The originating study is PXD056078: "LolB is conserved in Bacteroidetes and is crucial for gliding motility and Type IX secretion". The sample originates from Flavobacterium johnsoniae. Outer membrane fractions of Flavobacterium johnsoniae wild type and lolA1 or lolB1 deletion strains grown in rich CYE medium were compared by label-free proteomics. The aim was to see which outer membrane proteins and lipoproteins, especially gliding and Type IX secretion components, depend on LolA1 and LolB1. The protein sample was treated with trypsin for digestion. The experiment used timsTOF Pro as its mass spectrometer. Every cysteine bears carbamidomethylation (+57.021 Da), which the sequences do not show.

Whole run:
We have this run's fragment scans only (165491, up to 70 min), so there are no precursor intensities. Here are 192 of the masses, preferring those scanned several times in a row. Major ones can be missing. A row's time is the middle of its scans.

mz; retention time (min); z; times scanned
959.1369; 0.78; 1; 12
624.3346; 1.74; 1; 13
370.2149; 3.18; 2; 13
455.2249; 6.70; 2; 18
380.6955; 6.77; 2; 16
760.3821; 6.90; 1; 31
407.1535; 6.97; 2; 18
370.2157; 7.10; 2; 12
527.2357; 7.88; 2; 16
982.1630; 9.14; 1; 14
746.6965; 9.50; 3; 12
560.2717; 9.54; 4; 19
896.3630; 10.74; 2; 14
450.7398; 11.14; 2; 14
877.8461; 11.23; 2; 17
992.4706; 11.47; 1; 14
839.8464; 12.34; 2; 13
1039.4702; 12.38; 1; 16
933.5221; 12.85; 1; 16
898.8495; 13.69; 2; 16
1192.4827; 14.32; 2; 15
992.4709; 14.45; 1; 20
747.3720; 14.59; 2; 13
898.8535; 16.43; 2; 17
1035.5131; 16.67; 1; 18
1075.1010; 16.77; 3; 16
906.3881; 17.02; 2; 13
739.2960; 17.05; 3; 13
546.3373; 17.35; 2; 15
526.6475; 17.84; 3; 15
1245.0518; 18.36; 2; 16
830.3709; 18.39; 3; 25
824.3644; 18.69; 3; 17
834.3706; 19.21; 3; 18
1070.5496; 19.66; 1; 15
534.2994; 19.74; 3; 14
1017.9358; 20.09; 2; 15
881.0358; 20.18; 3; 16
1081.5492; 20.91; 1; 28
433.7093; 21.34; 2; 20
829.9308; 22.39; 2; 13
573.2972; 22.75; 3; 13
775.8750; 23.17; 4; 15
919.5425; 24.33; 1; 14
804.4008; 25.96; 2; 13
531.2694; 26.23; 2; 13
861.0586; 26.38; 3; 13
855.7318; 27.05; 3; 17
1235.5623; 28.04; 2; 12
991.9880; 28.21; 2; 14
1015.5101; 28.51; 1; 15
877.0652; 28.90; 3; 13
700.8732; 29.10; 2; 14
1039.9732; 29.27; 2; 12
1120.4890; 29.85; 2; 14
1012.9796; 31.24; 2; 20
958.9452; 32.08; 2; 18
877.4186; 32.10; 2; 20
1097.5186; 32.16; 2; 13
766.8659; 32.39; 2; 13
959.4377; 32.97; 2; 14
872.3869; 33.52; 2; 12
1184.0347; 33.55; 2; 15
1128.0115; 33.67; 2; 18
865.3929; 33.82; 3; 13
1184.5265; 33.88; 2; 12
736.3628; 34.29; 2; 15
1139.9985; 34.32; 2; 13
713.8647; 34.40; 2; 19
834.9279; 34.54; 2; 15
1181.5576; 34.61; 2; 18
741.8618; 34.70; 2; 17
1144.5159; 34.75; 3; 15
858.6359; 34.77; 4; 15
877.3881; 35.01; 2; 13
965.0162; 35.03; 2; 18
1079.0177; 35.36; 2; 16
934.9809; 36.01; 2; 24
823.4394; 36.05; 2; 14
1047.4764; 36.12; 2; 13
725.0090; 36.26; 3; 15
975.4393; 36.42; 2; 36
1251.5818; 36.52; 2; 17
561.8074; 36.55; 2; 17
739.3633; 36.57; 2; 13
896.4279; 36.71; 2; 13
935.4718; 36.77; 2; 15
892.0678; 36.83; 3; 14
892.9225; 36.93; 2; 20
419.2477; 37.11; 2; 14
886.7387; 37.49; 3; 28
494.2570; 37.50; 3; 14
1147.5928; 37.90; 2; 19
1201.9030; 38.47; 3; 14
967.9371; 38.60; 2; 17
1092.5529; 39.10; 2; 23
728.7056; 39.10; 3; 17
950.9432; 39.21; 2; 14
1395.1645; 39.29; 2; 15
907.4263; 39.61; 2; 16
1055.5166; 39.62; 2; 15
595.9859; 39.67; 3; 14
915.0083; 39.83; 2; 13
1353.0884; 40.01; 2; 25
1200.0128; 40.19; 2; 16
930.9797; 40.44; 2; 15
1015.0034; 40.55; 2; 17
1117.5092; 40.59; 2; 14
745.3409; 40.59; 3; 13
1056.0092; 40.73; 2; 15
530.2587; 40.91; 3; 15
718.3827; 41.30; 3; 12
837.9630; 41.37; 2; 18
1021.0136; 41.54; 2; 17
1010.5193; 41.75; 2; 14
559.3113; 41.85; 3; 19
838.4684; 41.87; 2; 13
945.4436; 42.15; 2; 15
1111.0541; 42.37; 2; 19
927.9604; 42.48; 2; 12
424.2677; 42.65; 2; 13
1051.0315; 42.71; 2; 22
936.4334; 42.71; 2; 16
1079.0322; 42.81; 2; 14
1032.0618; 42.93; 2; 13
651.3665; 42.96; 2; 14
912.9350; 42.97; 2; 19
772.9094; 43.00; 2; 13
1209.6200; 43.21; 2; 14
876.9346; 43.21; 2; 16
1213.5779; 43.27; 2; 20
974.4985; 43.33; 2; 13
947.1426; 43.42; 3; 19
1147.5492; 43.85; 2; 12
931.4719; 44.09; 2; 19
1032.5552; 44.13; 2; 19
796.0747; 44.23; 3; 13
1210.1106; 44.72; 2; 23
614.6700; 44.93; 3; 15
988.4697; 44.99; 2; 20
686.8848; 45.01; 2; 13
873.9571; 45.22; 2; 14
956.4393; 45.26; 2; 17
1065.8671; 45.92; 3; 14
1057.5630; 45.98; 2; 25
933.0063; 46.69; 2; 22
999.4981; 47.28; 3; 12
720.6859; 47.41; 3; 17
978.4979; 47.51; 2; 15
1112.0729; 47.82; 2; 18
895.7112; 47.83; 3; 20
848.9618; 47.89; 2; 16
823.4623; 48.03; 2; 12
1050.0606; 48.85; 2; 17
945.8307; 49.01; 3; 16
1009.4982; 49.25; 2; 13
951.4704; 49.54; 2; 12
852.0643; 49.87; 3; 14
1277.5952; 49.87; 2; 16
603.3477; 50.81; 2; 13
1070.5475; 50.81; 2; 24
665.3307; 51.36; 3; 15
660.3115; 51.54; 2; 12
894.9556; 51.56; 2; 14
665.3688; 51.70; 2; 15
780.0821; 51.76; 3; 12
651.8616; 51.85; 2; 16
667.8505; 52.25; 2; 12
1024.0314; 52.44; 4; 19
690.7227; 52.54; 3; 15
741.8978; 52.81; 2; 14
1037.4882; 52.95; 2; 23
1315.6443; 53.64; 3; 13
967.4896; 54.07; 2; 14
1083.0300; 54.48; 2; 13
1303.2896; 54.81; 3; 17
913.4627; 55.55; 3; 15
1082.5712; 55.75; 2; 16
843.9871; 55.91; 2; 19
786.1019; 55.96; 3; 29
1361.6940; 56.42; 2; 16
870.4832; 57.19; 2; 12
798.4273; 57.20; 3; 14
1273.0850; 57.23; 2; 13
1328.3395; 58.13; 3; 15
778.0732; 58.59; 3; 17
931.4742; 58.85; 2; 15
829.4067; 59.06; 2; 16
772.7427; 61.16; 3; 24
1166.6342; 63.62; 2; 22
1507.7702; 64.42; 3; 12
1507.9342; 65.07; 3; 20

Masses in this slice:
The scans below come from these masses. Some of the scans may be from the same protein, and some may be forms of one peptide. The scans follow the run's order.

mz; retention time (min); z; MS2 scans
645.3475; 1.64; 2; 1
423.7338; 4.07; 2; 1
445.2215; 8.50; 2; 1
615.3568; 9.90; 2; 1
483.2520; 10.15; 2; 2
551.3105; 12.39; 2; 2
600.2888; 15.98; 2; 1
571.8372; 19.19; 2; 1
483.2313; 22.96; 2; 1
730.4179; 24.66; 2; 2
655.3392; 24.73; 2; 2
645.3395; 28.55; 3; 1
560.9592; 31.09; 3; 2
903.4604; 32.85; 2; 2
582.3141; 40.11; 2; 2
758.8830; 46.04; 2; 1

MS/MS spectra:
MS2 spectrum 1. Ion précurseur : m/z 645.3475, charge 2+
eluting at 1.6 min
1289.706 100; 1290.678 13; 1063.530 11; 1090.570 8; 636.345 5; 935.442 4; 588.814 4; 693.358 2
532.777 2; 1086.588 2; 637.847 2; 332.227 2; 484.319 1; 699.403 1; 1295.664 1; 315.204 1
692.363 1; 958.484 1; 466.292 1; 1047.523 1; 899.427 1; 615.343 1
Ions assigned: 332.227 is y3 +KGK; 692.363 is y7; 935.442 is y9 +EN; 1063.530 is y10 +K; 588.814 is y11++ +L; 484.319 is b4; 699.403 is b6 +NT; 958.484 is b9 +GSD; 1086.588 is b10 +K; 315.204 is y3-NH3; 636.345 is prec-H2O++; 1289.706 is prec
Proposed sequence: LLKENTGSDKGK [90%]
Source protein: DNA topoisomerase 1 (topA, A5FIU3)

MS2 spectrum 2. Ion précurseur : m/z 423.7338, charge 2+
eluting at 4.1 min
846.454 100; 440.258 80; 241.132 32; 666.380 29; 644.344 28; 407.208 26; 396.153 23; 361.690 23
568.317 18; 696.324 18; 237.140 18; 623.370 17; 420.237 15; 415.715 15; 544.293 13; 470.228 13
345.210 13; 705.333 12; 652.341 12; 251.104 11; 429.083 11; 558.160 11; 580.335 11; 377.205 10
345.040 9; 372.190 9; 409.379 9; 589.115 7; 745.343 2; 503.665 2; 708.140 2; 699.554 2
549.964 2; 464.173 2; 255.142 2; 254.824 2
Ions assigned: 440.258 is y4; 251.104 is b2 +YS; 407.208 is b3 +R; 666.380 is y6-NH3; 846.454 is prec
Proposed sequence: YSRPPAR [55%]
Source protein: DNA topoisomerase 1 (topA, A5FIU3), if the peptide is right

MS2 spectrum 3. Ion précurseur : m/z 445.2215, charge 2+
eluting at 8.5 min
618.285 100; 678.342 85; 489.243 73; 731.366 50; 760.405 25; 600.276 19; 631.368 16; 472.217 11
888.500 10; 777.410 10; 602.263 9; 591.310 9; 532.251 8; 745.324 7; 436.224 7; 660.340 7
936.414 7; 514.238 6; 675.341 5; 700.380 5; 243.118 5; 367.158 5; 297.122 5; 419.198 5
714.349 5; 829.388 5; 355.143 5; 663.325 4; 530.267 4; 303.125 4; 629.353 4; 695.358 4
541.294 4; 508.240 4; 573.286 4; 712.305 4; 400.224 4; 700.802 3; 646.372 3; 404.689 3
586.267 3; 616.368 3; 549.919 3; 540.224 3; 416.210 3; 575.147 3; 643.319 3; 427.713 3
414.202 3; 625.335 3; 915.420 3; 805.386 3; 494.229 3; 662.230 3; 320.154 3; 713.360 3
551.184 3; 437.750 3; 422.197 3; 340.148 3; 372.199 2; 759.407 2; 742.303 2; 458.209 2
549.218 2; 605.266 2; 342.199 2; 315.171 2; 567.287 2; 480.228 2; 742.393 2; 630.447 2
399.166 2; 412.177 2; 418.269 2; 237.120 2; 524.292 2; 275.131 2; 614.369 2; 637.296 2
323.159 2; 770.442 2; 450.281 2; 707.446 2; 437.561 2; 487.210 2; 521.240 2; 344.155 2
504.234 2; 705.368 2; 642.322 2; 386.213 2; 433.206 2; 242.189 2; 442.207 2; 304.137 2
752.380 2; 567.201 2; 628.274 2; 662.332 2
Ions assigned: 489.243 is y4; 618.285 is y5 +E; 731.366 is y6 +L; 414.202 is y3-H2O; 472.217 is y4-NH3; 600.276 is y5-H2O; 713.360 is y6-H2O; 714.349 is y6-NH3; 436.224 is prec-H2O++
Proposed sequence: GTLEGQER [65%]
Source protein: DNA topoisomerase 1 (topA, A5FIU3), if the peptide is right

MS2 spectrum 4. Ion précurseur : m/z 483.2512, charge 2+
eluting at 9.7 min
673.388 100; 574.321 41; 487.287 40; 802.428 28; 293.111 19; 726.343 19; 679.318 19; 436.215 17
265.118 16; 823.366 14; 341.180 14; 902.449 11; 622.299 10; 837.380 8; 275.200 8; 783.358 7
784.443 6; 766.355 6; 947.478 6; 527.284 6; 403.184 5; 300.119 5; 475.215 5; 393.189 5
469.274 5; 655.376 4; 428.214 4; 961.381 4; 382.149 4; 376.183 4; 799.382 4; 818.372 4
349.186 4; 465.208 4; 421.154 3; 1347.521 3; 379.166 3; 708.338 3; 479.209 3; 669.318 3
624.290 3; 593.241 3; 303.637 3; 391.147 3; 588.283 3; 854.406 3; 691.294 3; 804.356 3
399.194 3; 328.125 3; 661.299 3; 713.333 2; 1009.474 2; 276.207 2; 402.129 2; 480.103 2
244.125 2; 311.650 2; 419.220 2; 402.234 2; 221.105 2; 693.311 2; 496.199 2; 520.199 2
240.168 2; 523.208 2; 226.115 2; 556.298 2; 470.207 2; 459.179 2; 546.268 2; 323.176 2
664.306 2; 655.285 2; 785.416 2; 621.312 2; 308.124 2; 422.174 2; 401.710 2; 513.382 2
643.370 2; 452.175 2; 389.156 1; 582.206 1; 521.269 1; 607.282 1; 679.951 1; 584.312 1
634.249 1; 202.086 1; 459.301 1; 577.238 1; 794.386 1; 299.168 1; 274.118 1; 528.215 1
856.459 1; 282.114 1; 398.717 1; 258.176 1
Ions assigned: 487.287 is y4; 574.321 is y5 +S; 673.388 is y6 +V; 802.428 is y7 +E; 293.111 is b2 +YE; 479.209 is b4 +VS; 691.294 is b6 +PD; 469.274 is y4-H2O; 655.376 is y6-H2O; 265.118 is a2; 300.119 is int SPD; 341.180 is int PDK; 428.214 is int SPDK
Proposed sequence: YEVSPDKK [99%]
Source protein: DNA topoisomerase 1 (topA, A5FIU3)

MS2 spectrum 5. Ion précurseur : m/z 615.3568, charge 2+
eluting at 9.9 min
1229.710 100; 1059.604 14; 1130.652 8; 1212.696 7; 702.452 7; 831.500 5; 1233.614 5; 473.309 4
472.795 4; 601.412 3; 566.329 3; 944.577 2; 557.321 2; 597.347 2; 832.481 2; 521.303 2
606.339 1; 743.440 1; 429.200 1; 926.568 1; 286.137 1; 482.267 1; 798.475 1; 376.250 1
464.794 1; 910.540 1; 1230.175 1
Ions assigned: 376.250 is y3 +TKK; 473.309 is y4 +P; 601.412 is y5 +K; 702.452 is y6 +T; 831.500 is y7 +E; 944.577 is y8 +L; 472.795 is y8++; 1059.604 is y9 +D; 1130.652 is y10 +A; 286.137 is b3 +VAD; 926.568 is y8-H2O; 521.303 is y9-H2O++; 557.321 is y10-NH3++; 1229.710 is prec; 429.200 is int ADLE
Proposed sequence: VADLETKPTKK [99%]
Source protein: DNA topoisomerase 1 (topA, A5FIU3)

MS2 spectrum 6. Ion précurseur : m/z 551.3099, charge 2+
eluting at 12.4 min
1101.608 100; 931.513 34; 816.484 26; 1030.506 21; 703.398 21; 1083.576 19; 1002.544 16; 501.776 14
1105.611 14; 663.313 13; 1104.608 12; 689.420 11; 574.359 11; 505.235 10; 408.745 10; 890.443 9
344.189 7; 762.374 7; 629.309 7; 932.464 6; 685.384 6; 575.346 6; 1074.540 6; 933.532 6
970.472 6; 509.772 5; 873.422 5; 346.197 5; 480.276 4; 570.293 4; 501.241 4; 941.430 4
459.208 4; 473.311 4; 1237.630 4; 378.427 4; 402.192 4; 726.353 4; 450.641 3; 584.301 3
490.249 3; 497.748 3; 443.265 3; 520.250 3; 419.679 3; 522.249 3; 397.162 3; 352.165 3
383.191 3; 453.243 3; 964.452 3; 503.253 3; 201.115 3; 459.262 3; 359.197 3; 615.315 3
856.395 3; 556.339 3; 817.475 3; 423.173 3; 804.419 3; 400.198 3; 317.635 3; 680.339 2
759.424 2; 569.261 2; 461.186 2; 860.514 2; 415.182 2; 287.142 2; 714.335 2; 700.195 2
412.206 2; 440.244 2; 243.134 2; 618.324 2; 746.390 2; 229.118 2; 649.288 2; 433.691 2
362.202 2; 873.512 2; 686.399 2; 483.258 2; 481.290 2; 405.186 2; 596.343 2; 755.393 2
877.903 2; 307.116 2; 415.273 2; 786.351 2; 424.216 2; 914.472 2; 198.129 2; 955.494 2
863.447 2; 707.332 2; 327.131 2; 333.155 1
Compared with scan 5, this peptide measures about 128.09 Da lighter. Shifted by that mass, divided by the ion's charge: that scan's y5 to 473.311 (y4 here), y6 to 574.359 (y5 here), y7 to 703.398 (y6 here), y8 to 816.484 (y7 here), y8++ to 408.745 (y7++ here).
Ions assigned: 473.311 is y4; 574.359 is y5 +T; 703.398 is y6 +E; 816.484 is y7 +L; 408.745 is y7++; 931.513 is y8 +D; 1002.544 is y9 +A; 501.776 is y9++; 629.309 is b6; 955.494 is b9 +KPT; 556.339 is y5-H2O; 685.384 is y6-H2O; 914.472 is y8-NH3; 1101.608 is prec; 459.208 is int DLET
Proposed sequence: VADLETKPTK [99%]
Source protein: DNA topoisomerase 1 (topA, A5FIU3)

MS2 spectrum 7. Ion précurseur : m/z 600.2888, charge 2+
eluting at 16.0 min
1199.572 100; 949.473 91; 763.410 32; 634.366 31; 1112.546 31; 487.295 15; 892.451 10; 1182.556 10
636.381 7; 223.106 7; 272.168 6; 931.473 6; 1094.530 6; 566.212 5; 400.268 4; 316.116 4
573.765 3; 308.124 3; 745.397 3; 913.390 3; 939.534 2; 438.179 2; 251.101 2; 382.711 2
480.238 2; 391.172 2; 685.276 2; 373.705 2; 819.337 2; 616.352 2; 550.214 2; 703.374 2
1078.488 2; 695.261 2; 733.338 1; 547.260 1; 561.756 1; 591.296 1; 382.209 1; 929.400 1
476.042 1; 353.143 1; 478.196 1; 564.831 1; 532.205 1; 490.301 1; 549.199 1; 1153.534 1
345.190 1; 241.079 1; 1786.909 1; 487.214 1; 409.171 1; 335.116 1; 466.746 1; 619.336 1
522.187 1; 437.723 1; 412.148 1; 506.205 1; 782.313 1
Ions assigned: 272.168 is y2 +PR; 400.268 is y3 +K; 487.295 is y4 +S; 634.366 is y5 +F; 763.410 is y6 +E; 382.209 is y6++; 892.451 is y7 +E; 949.473 is y8 +G; 1112.546 is y9 +Y; 251.101 is b2 +SY; 308.124 is b3 +G; 566.212 is b5 +EE; 616.352 is y5-H2O; 745.397 is y6-H2O; 437.723 is y7-H2O++; 931.473 is y8-H2O; 1094.530 is y9-H2O; 695.261 is b6-H2O; 782.313 is b7-H2O; 223.106 is a2; 1199.572 is prec; 316.116 is int GEE
Proposed sequence: SYGEEFSKPR [99%]
Source protein: DNA topoisomerase 1 (topA, A5FIU3)

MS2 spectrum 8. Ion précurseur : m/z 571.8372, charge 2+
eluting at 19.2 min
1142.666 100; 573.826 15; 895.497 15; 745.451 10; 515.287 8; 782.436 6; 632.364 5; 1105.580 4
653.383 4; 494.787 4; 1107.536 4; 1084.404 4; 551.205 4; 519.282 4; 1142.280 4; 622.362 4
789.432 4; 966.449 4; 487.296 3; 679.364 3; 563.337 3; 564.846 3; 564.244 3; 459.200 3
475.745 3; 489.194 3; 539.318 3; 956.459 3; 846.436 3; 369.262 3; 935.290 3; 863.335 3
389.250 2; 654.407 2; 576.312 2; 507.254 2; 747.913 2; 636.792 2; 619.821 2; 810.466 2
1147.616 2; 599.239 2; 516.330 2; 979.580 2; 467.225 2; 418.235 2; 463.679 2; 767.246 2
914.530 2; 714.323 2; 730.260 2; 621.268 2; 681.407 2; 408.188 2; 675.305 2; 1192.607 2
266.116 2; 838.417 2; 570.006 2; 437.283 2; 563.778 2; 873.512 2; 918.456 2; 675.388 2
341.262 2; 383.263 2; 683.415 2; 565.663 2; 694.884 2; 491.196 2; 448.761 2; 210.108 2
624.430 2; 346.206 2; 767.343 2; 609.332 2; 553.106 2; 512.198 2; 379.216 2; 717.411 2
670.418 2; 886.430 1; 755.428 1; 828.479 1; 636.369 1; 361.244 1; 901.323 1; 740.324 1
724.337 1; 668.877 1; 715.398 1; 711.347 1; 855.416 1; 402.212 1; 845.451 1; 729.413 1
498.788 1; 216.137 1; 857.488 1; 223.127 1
Ions assigned: 361.244 is y3 +ITK; 369.262 is b3 +RIV; 516.330 is b4 +F; 653.383 is b5 +H; 782.436 is b6 +E; 895.497 is b7 +I; 498.788 is b8++ +T; 609.332 is y5-H2O; 636.369 is b5-NH3; 341.262 is a3; 1142.666 is prec
Proposed sequence: RIVFHEITK [90%]
Source protein: DNA topoisomerase 1 (topA, A5FIU3)

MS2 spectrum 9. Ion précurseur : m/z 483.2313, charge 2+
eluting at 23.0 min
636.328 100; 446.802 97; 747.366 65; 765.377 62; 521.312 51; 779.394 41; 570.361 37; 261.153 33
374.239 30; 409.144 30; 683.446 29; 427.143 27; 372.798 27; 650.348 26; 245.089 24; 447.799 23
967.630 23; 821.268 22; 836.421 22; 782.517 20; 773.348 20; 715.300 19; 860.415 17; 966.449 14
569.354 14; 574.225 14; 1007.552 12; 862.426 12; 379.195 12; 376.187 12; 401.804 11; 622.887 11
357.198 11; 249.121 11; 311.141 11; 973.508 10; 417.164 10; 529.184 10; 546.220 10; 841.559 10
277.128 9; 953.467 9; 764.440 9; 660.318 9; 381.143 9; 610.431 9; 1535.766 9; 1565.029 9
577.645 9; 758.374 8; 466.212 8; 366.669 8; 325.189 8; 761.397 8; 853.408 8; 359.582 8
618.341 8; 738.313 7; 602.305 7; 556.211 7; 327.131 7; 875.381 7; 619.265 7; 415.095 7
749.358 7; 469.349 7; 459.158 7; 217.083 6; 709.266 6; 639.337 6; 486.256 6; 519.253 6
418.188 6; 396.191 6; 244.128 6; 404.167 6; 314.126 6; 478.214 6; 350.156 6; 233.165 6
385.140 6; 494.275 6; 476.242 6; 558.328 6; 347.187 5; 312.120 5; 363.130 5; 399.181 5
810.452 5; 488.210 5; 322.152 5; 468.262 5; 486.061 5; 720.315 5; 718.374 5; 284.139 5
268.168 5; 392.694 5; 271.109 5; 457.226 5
Ions assigned: 261.153 is y2 +NK; 374.239 is y3 +L; 521.312 is y4 +F; 636.328 is y5 +D; 765.377 is y6 +E; 836.421 is y7 +A; 244.128 is y2-NH3; 747.366 is y6-H2O; 312.120 is b3-H2O; 427.143 is b4-H2O; 574.225 is b5-H2O; 376.187 is int DFL
Proposed sequence: EAEDFLNK [99%]
Source protein: DNA topoisomerase 1 (topA, A5FIU3)

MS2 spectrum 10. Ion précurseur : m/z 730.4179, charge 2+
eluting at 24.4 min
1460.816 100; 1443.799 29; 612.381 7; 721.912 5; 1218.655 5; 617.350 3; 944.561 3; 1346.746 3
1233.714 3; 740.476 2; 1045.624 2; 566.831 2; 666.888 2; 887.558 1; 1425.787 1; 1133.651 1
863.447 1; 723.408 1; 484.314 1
Ions assigned: 863.447 is y8; 1218.655 is y11 +IEL; 1346.746 is y12 +K; 484.314 is b4; 721.912 is prec-NH3++
Proposed sequence: IKIELSKDVDATK [90%]
Source protein: DNA topoisomerase 1 (topA, A5FIU3)

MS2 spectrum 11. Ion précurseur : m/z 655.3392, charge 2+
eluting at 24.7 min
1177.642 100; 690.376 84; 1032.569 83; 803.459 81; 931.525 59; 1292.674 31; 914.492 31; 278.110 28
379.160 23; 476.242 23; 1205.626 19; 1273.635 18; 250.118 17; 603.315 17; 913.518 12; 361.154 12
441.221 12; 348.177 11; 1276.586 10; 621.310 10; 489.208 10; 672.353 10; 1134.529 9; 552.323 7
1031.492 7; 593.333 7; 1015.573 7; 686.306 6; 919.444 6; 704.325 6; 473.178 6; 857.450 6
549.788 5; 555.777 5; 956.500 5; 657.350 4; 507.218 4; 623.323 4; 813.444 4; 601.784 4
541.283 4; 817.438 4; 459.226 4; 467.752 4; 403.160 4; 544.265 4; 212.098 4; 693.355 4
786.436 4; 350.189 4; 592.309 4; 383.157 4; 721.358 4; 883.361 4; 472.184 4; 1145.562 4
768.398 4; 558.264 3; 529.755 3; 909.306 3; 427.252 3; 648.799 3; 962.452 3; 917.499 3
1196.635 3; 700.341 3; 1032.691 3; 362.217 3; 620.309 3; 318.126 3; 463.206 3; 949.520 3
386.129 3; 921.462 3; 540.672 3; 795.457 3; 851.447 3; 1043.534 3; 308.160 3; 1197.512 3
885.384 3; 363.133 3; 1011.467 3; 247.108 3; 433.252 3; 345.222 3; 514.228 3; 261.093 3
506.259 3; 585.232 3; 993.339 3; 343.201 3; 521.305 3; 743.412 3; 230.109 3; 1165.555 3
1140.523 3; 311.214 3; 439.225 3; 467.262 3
Ions assigned: 476.242 is y4; 690.376 is y6 +TL; 803.459 is y7 +L; 931.525 is y8 +Q; 1032.569 is y9 +T; 278.110 is b2 +NY; 379.160 is b3 +T; 507.218 is b4 +Q; 620.309 is b5 +L; 721.358 is b6 +T; 459.226 is y4-NH3; 786.436 is y7-NH3; 913.518 is y8-H2O; 914.492 is y8-NH3; 1177.642 is y10-H2O; 361.154 is b3-H2O; 489.208 is b4-H2O; 704.325 is b6-NH3; 1145.562 is b10-H2O; 250.118 is a2; 592.309 is a5; 693.355 is a6; 506.259 is int YTQL
Proposed sequence: NYTQLTLQNSK [99%]
Source protein: DNA topoisomerase 1 (topA, A5FIU3)

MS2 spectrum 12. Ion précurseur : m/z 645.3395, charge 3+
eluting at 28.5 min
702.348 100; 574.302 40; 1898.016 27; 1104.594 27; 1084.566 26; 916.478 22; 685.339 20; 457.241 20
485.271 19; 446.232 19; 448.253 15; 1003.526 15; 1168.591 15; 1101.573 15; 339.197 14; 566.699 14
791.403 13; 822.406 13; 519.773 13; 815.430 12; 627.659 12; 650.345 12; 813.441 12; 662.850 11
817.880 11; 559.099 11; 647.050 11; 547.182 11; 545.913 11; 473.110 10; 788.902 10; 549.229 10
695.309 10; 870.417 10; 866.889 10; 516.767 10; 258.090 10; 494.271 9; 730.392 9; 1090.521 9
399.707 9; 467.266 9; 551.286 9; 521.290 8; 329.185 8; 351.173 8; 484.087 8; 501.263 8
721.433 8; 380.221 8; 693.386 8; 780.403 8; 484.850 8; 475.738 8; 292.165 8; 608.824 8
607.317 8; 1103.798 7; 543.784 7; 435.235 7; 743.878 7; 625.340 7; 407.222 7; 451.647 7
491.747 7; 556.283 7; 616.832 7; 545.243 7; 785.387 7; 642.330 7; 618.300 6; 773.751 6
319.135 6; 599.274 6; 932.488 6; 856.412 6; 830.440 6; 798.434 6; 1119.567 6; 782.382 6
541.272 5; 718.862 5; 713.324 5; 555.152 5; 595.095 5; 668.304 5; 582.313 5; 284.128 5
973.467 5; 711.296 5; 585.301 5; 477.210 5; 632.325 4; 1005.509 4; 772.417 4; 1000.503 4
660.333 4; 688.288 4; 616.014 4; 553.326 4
Ions assigned: 446.232 is y4; 574.302 is y5 +Q; 702.348 is y6 +Q; 815.430 is y7 +L; 916.478 is y8 +T; 1003.526 is y9 +S; 485.271 is b5; 582.313 is b6 +P; 830.440 is b8 +FT; 1119.567 is b11 +TST; 616.832 is b12++ +L; 556.283 is y5-H2O; 685.339 is y6-NH3; 399.707 is y7-NH3++; 543.784 is y10-H2O++; 467.266 is b5-H2O; 457.241 is b9-H2O++; 1000.503 is b10-H2O; 1101.573 is b11-H2O; 551.286 is b11-H2O++
Proposed sequence: KSPTAPFTTSTLQQEAAR [99%]
Source protein: DNA topoisomerase 1 (topA, A5FIU3)

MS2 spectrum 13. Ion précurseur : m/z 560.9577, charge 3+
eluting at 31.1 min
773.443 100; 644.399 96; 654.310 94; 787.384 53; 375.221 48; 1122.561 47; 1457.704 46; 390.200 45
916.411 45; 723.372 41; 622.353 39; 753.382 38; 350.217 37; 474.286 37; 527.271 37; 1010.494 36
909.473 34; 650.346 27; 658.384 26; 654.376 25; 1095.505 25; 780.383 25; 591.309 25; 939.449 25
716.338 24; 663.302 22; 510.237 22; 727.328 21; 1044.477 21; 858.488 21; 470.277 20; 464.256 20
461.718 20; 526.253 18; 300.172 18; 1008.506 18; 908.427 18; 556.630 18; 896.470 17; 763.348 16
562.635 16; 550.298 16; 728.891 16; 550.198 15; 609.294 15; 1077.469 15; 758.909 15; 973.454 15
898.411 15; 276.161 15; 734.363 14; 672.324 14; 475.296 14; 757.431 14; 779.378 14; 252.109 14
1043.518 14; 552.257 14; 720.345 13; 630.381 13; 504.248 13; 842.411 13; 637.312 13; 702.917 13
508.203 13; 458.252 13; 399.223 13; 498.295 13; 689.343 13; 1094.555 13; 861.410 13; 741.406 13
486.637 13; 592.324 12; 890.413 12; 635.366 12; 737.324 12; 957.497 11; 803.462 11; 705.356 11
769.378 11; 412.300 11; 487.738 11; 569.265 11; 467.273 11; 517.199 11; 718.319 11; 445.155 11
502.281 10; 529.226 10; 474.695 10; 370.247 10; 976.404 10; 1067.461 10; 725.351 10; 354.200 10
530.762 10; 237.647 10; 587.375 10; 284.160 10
Ions assigned: 375.221 is y3 +VEK; 474.286 is y4 +V; 237.647 is y4++; 587.375 is y5 +I; 644.399 is y6 +G; 773.443 is y7 +E; 609.294 is y10++ +WEE; 350.217 is b3 +VLH; 464.256 is b4 +N; 650.346 is b5 +W; 779.378 is b6 +E; 390.200 is b6++; 908.427 is b7 +E; 890.413 is b7-H2O; 510.237 is b8-H2O++; 1077.469 is b9-NH3; 399.223 is int EGIV; 445.155 is int EEEG
Proposed sequence: VLHNWEEEGIVVEK [99%]
Source protein: DNA topoisomerase 1 (topA, A5FIU3)

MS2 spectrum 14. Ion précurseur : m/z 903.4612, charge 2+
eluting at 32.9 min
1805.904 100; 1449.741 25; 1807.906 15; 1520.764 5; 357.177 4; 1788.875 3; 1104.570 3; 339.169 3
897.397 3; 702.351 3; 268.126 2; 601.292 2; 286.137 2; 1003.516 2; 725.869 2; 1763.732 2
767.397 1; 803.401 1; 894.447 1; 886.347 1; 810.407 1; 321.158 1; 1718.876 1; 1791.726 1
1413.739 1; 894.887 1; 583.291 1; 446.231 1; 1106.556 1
Relative to scan 12, this peptide measures about 128.09 Da lighter. Shared peaks include that scan's y4 and y9. Moved by the same mass: scan 12's b5 to 357.177 (b4 here), b8 to 702.351 (b7 here).
Ions assigned: 446.231 is y4; 1003.516 is y9; 1449.741 is y13; 1520.764 is y14 +A; 1718.876 is y16 +PT; 286.137 is b3 +SPT; 357.177 is b4 +A; 601.292 is b6 +PF; 702.351 is b7 +T; 803.401 is b8 +T; 1104.570 is b11 +STL; 268.126 is b3-H2O; 339.169 is b4-H2O; 583.291 is b6-H2O; 894.447 is prec-H2O++; 1805.904 is prec
Proposed sequence: SPTAPFTTSTLQQEAAR [99%]
Source protein: DNA topoisomerase 1 (topA, A5FIU3)

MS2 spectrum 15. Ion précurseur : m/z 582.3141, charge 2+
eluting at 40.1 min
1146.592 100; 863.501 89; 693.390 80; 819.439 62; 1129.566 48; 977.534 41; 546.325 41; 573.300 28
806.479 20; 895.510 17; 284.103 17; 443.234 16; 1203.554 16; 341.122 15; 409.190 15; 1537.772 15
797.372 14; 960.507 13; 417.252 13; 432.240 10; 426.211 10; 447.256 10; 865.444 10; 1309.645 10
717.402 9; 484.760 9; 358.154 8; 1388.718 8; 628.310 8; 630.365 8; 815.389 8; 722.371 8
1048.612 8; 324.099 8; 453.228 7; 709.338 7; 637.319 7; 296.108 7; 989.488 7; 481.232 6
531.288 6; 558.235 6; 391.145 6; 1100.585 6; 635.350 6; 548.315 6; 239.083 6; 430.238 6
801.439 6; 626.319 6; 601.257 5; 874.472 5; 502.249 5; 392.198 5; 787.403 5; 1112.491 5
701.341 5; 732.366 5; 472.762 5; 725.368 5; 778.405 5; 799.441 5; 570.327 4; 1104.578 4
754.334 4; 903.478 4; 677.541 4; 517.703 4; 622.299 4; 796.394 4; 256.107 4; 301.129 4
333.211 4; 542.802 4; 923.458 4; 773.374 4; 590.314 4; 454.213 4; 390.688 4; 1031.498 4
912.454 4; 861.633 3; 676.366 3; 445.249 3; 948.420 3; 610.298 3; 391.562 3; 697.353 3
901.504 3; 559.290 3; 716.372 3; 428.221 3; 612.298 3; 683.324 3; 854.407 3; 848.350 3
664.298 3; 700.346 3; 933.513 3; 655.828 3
Ions assigned: 333.211 is y3 +VSK; 447.256 is y4 +N; 546.325 is y5 +V; 693.390 is y6 +F; 806.479 is y7 +L; 863.501 is y8 +G; 977.534 is y9 +N; 301.129 is b2 +WN; 358.154 is b3 +G; 430.238 is y4-NH3; 676.366 is y6-NH3; 960.507 is y9-NH3; 284.103 is b2-NH3; 341.122 is b3-NH3; 453.228 is b4-H2O; 454.213 is b4-NH3; 700.346 is b6-NH3; 573.300 is prec-H2O++; 417.252 is int GLFV
Proposed sequence: WNGLFVNVSK [99%]
Source protein: DNA topoisomerase 1 (topA, A5FIU3)

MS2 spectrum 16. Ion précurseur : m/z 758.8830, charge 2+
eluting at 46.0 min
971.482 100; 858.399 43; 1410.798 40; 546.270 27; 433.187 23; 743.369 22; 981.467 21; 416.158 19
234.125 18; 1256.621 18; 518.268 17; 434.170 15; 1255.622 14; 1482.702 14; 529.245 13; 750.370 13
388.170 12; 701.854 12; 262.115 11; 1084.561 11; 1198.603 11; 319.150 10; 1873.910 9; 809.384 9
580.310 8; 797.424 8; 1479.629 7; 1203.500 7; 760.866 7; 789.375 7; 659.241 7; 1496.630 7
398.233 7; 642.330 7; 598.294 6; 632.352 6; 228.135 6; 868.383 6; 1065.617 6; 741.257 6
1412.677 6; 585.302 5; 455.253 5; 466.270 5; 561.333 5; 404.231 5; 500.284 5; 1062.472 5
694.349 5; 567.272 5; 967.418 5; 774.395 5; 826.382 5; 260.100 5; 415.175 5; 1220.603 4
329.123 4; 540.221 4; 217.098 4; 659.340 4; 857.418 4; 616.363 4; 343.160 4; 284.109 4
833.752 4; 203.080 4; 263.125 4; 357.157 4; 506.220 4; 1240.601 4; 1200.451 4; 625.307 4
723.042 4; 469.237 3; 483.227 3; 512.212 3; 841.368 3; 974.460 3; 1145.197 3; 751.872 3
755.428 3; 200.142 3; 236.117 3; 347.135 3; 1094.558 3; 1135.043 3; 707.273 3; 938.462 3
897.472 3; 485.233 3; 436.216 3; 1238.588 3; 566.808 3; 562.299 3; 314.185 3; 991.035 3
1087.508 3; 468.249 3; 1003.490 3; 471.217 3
Ions assigned: 466.270 is y4; 580.310 is y5 +N; 743.369 is y6 +Y; 858.399 is y7 +D; 971.482 is y8 +L; 1084.561 is y9 +I; 1198.603 is y10 +N; 1255.622 is y11 +G; 701.854 is y12++ +F; 262.115 is b2 +NF; 433.187 is b4 +GN; 546.270 is b5 +I; 659.340 is b6 +L; 562.299 is y5-H2O; 841.368 is y7-NH3; 1238.588 is y11-NH3; 415.175 is b4-H2O; 416.158 is b4-NH3; 529.245 is b5-NH3; 642.330 is b6-NH3; 234.125 is a2; 518.268 is a5; 750.370 is prec-NH3++; 228.135 is int NI; 506.220 is int LDYN; 1256.621 is y11 isotope
Proposed sequence: NFGNILDYNFTAK [90%]
Source protein: DNA topoisomerase 1 (topA, A5FIU3)

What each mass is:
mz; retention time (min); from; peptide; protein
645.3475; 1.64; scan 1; LLKENTGSDKGK; topA
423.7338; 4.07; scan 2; YSRPPAR (uncertain); topA, if the peptide is right
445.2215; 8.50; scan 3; GTLEGQER (uncertain); topA, if the peptide is right
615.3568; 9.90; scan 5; VADLETKPTKK; topA
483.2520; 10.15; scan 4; YEVSPDKK; topA
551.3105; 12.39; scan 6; VADLETKPTK; topA
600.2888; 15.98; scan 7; SYGEEFSKPR; topA
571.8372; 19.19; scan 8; RIVFHEITK; topA
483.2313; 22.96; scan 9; EAEDFLNK; topA
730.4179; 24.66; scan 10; IKIELSKDVDATK; topA
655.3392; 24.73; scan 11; NYTQLTLQNSK; topA
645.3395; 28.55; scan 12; KSPTAPFTTSTLQQEAAR; topA
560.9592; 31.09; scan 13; VLHNWEEEGIVVEK; topA
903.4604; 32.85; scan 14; SPTAPFTTSTLQQEAAR; topA
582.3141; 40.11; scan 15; WNGLFVNVSK; topA
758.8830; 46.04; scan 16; NFGNILDYNFTAK; topA

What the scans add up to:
- Scans 1, 4, 5, 6, 7, 8, 9, 10, 11, 12, 13, 14, 15 and 16: 14 peptides of DNA topoisomerase 1 (topA, A5FIU3). These scans cover residues 54-61, 107-115, 218-225, 233-260, 307-316, 487-497, 502-513, 530-542, 724-733, 760-773 and 786-798 of its 839 residues. Scans 2 and 3 may belong here too.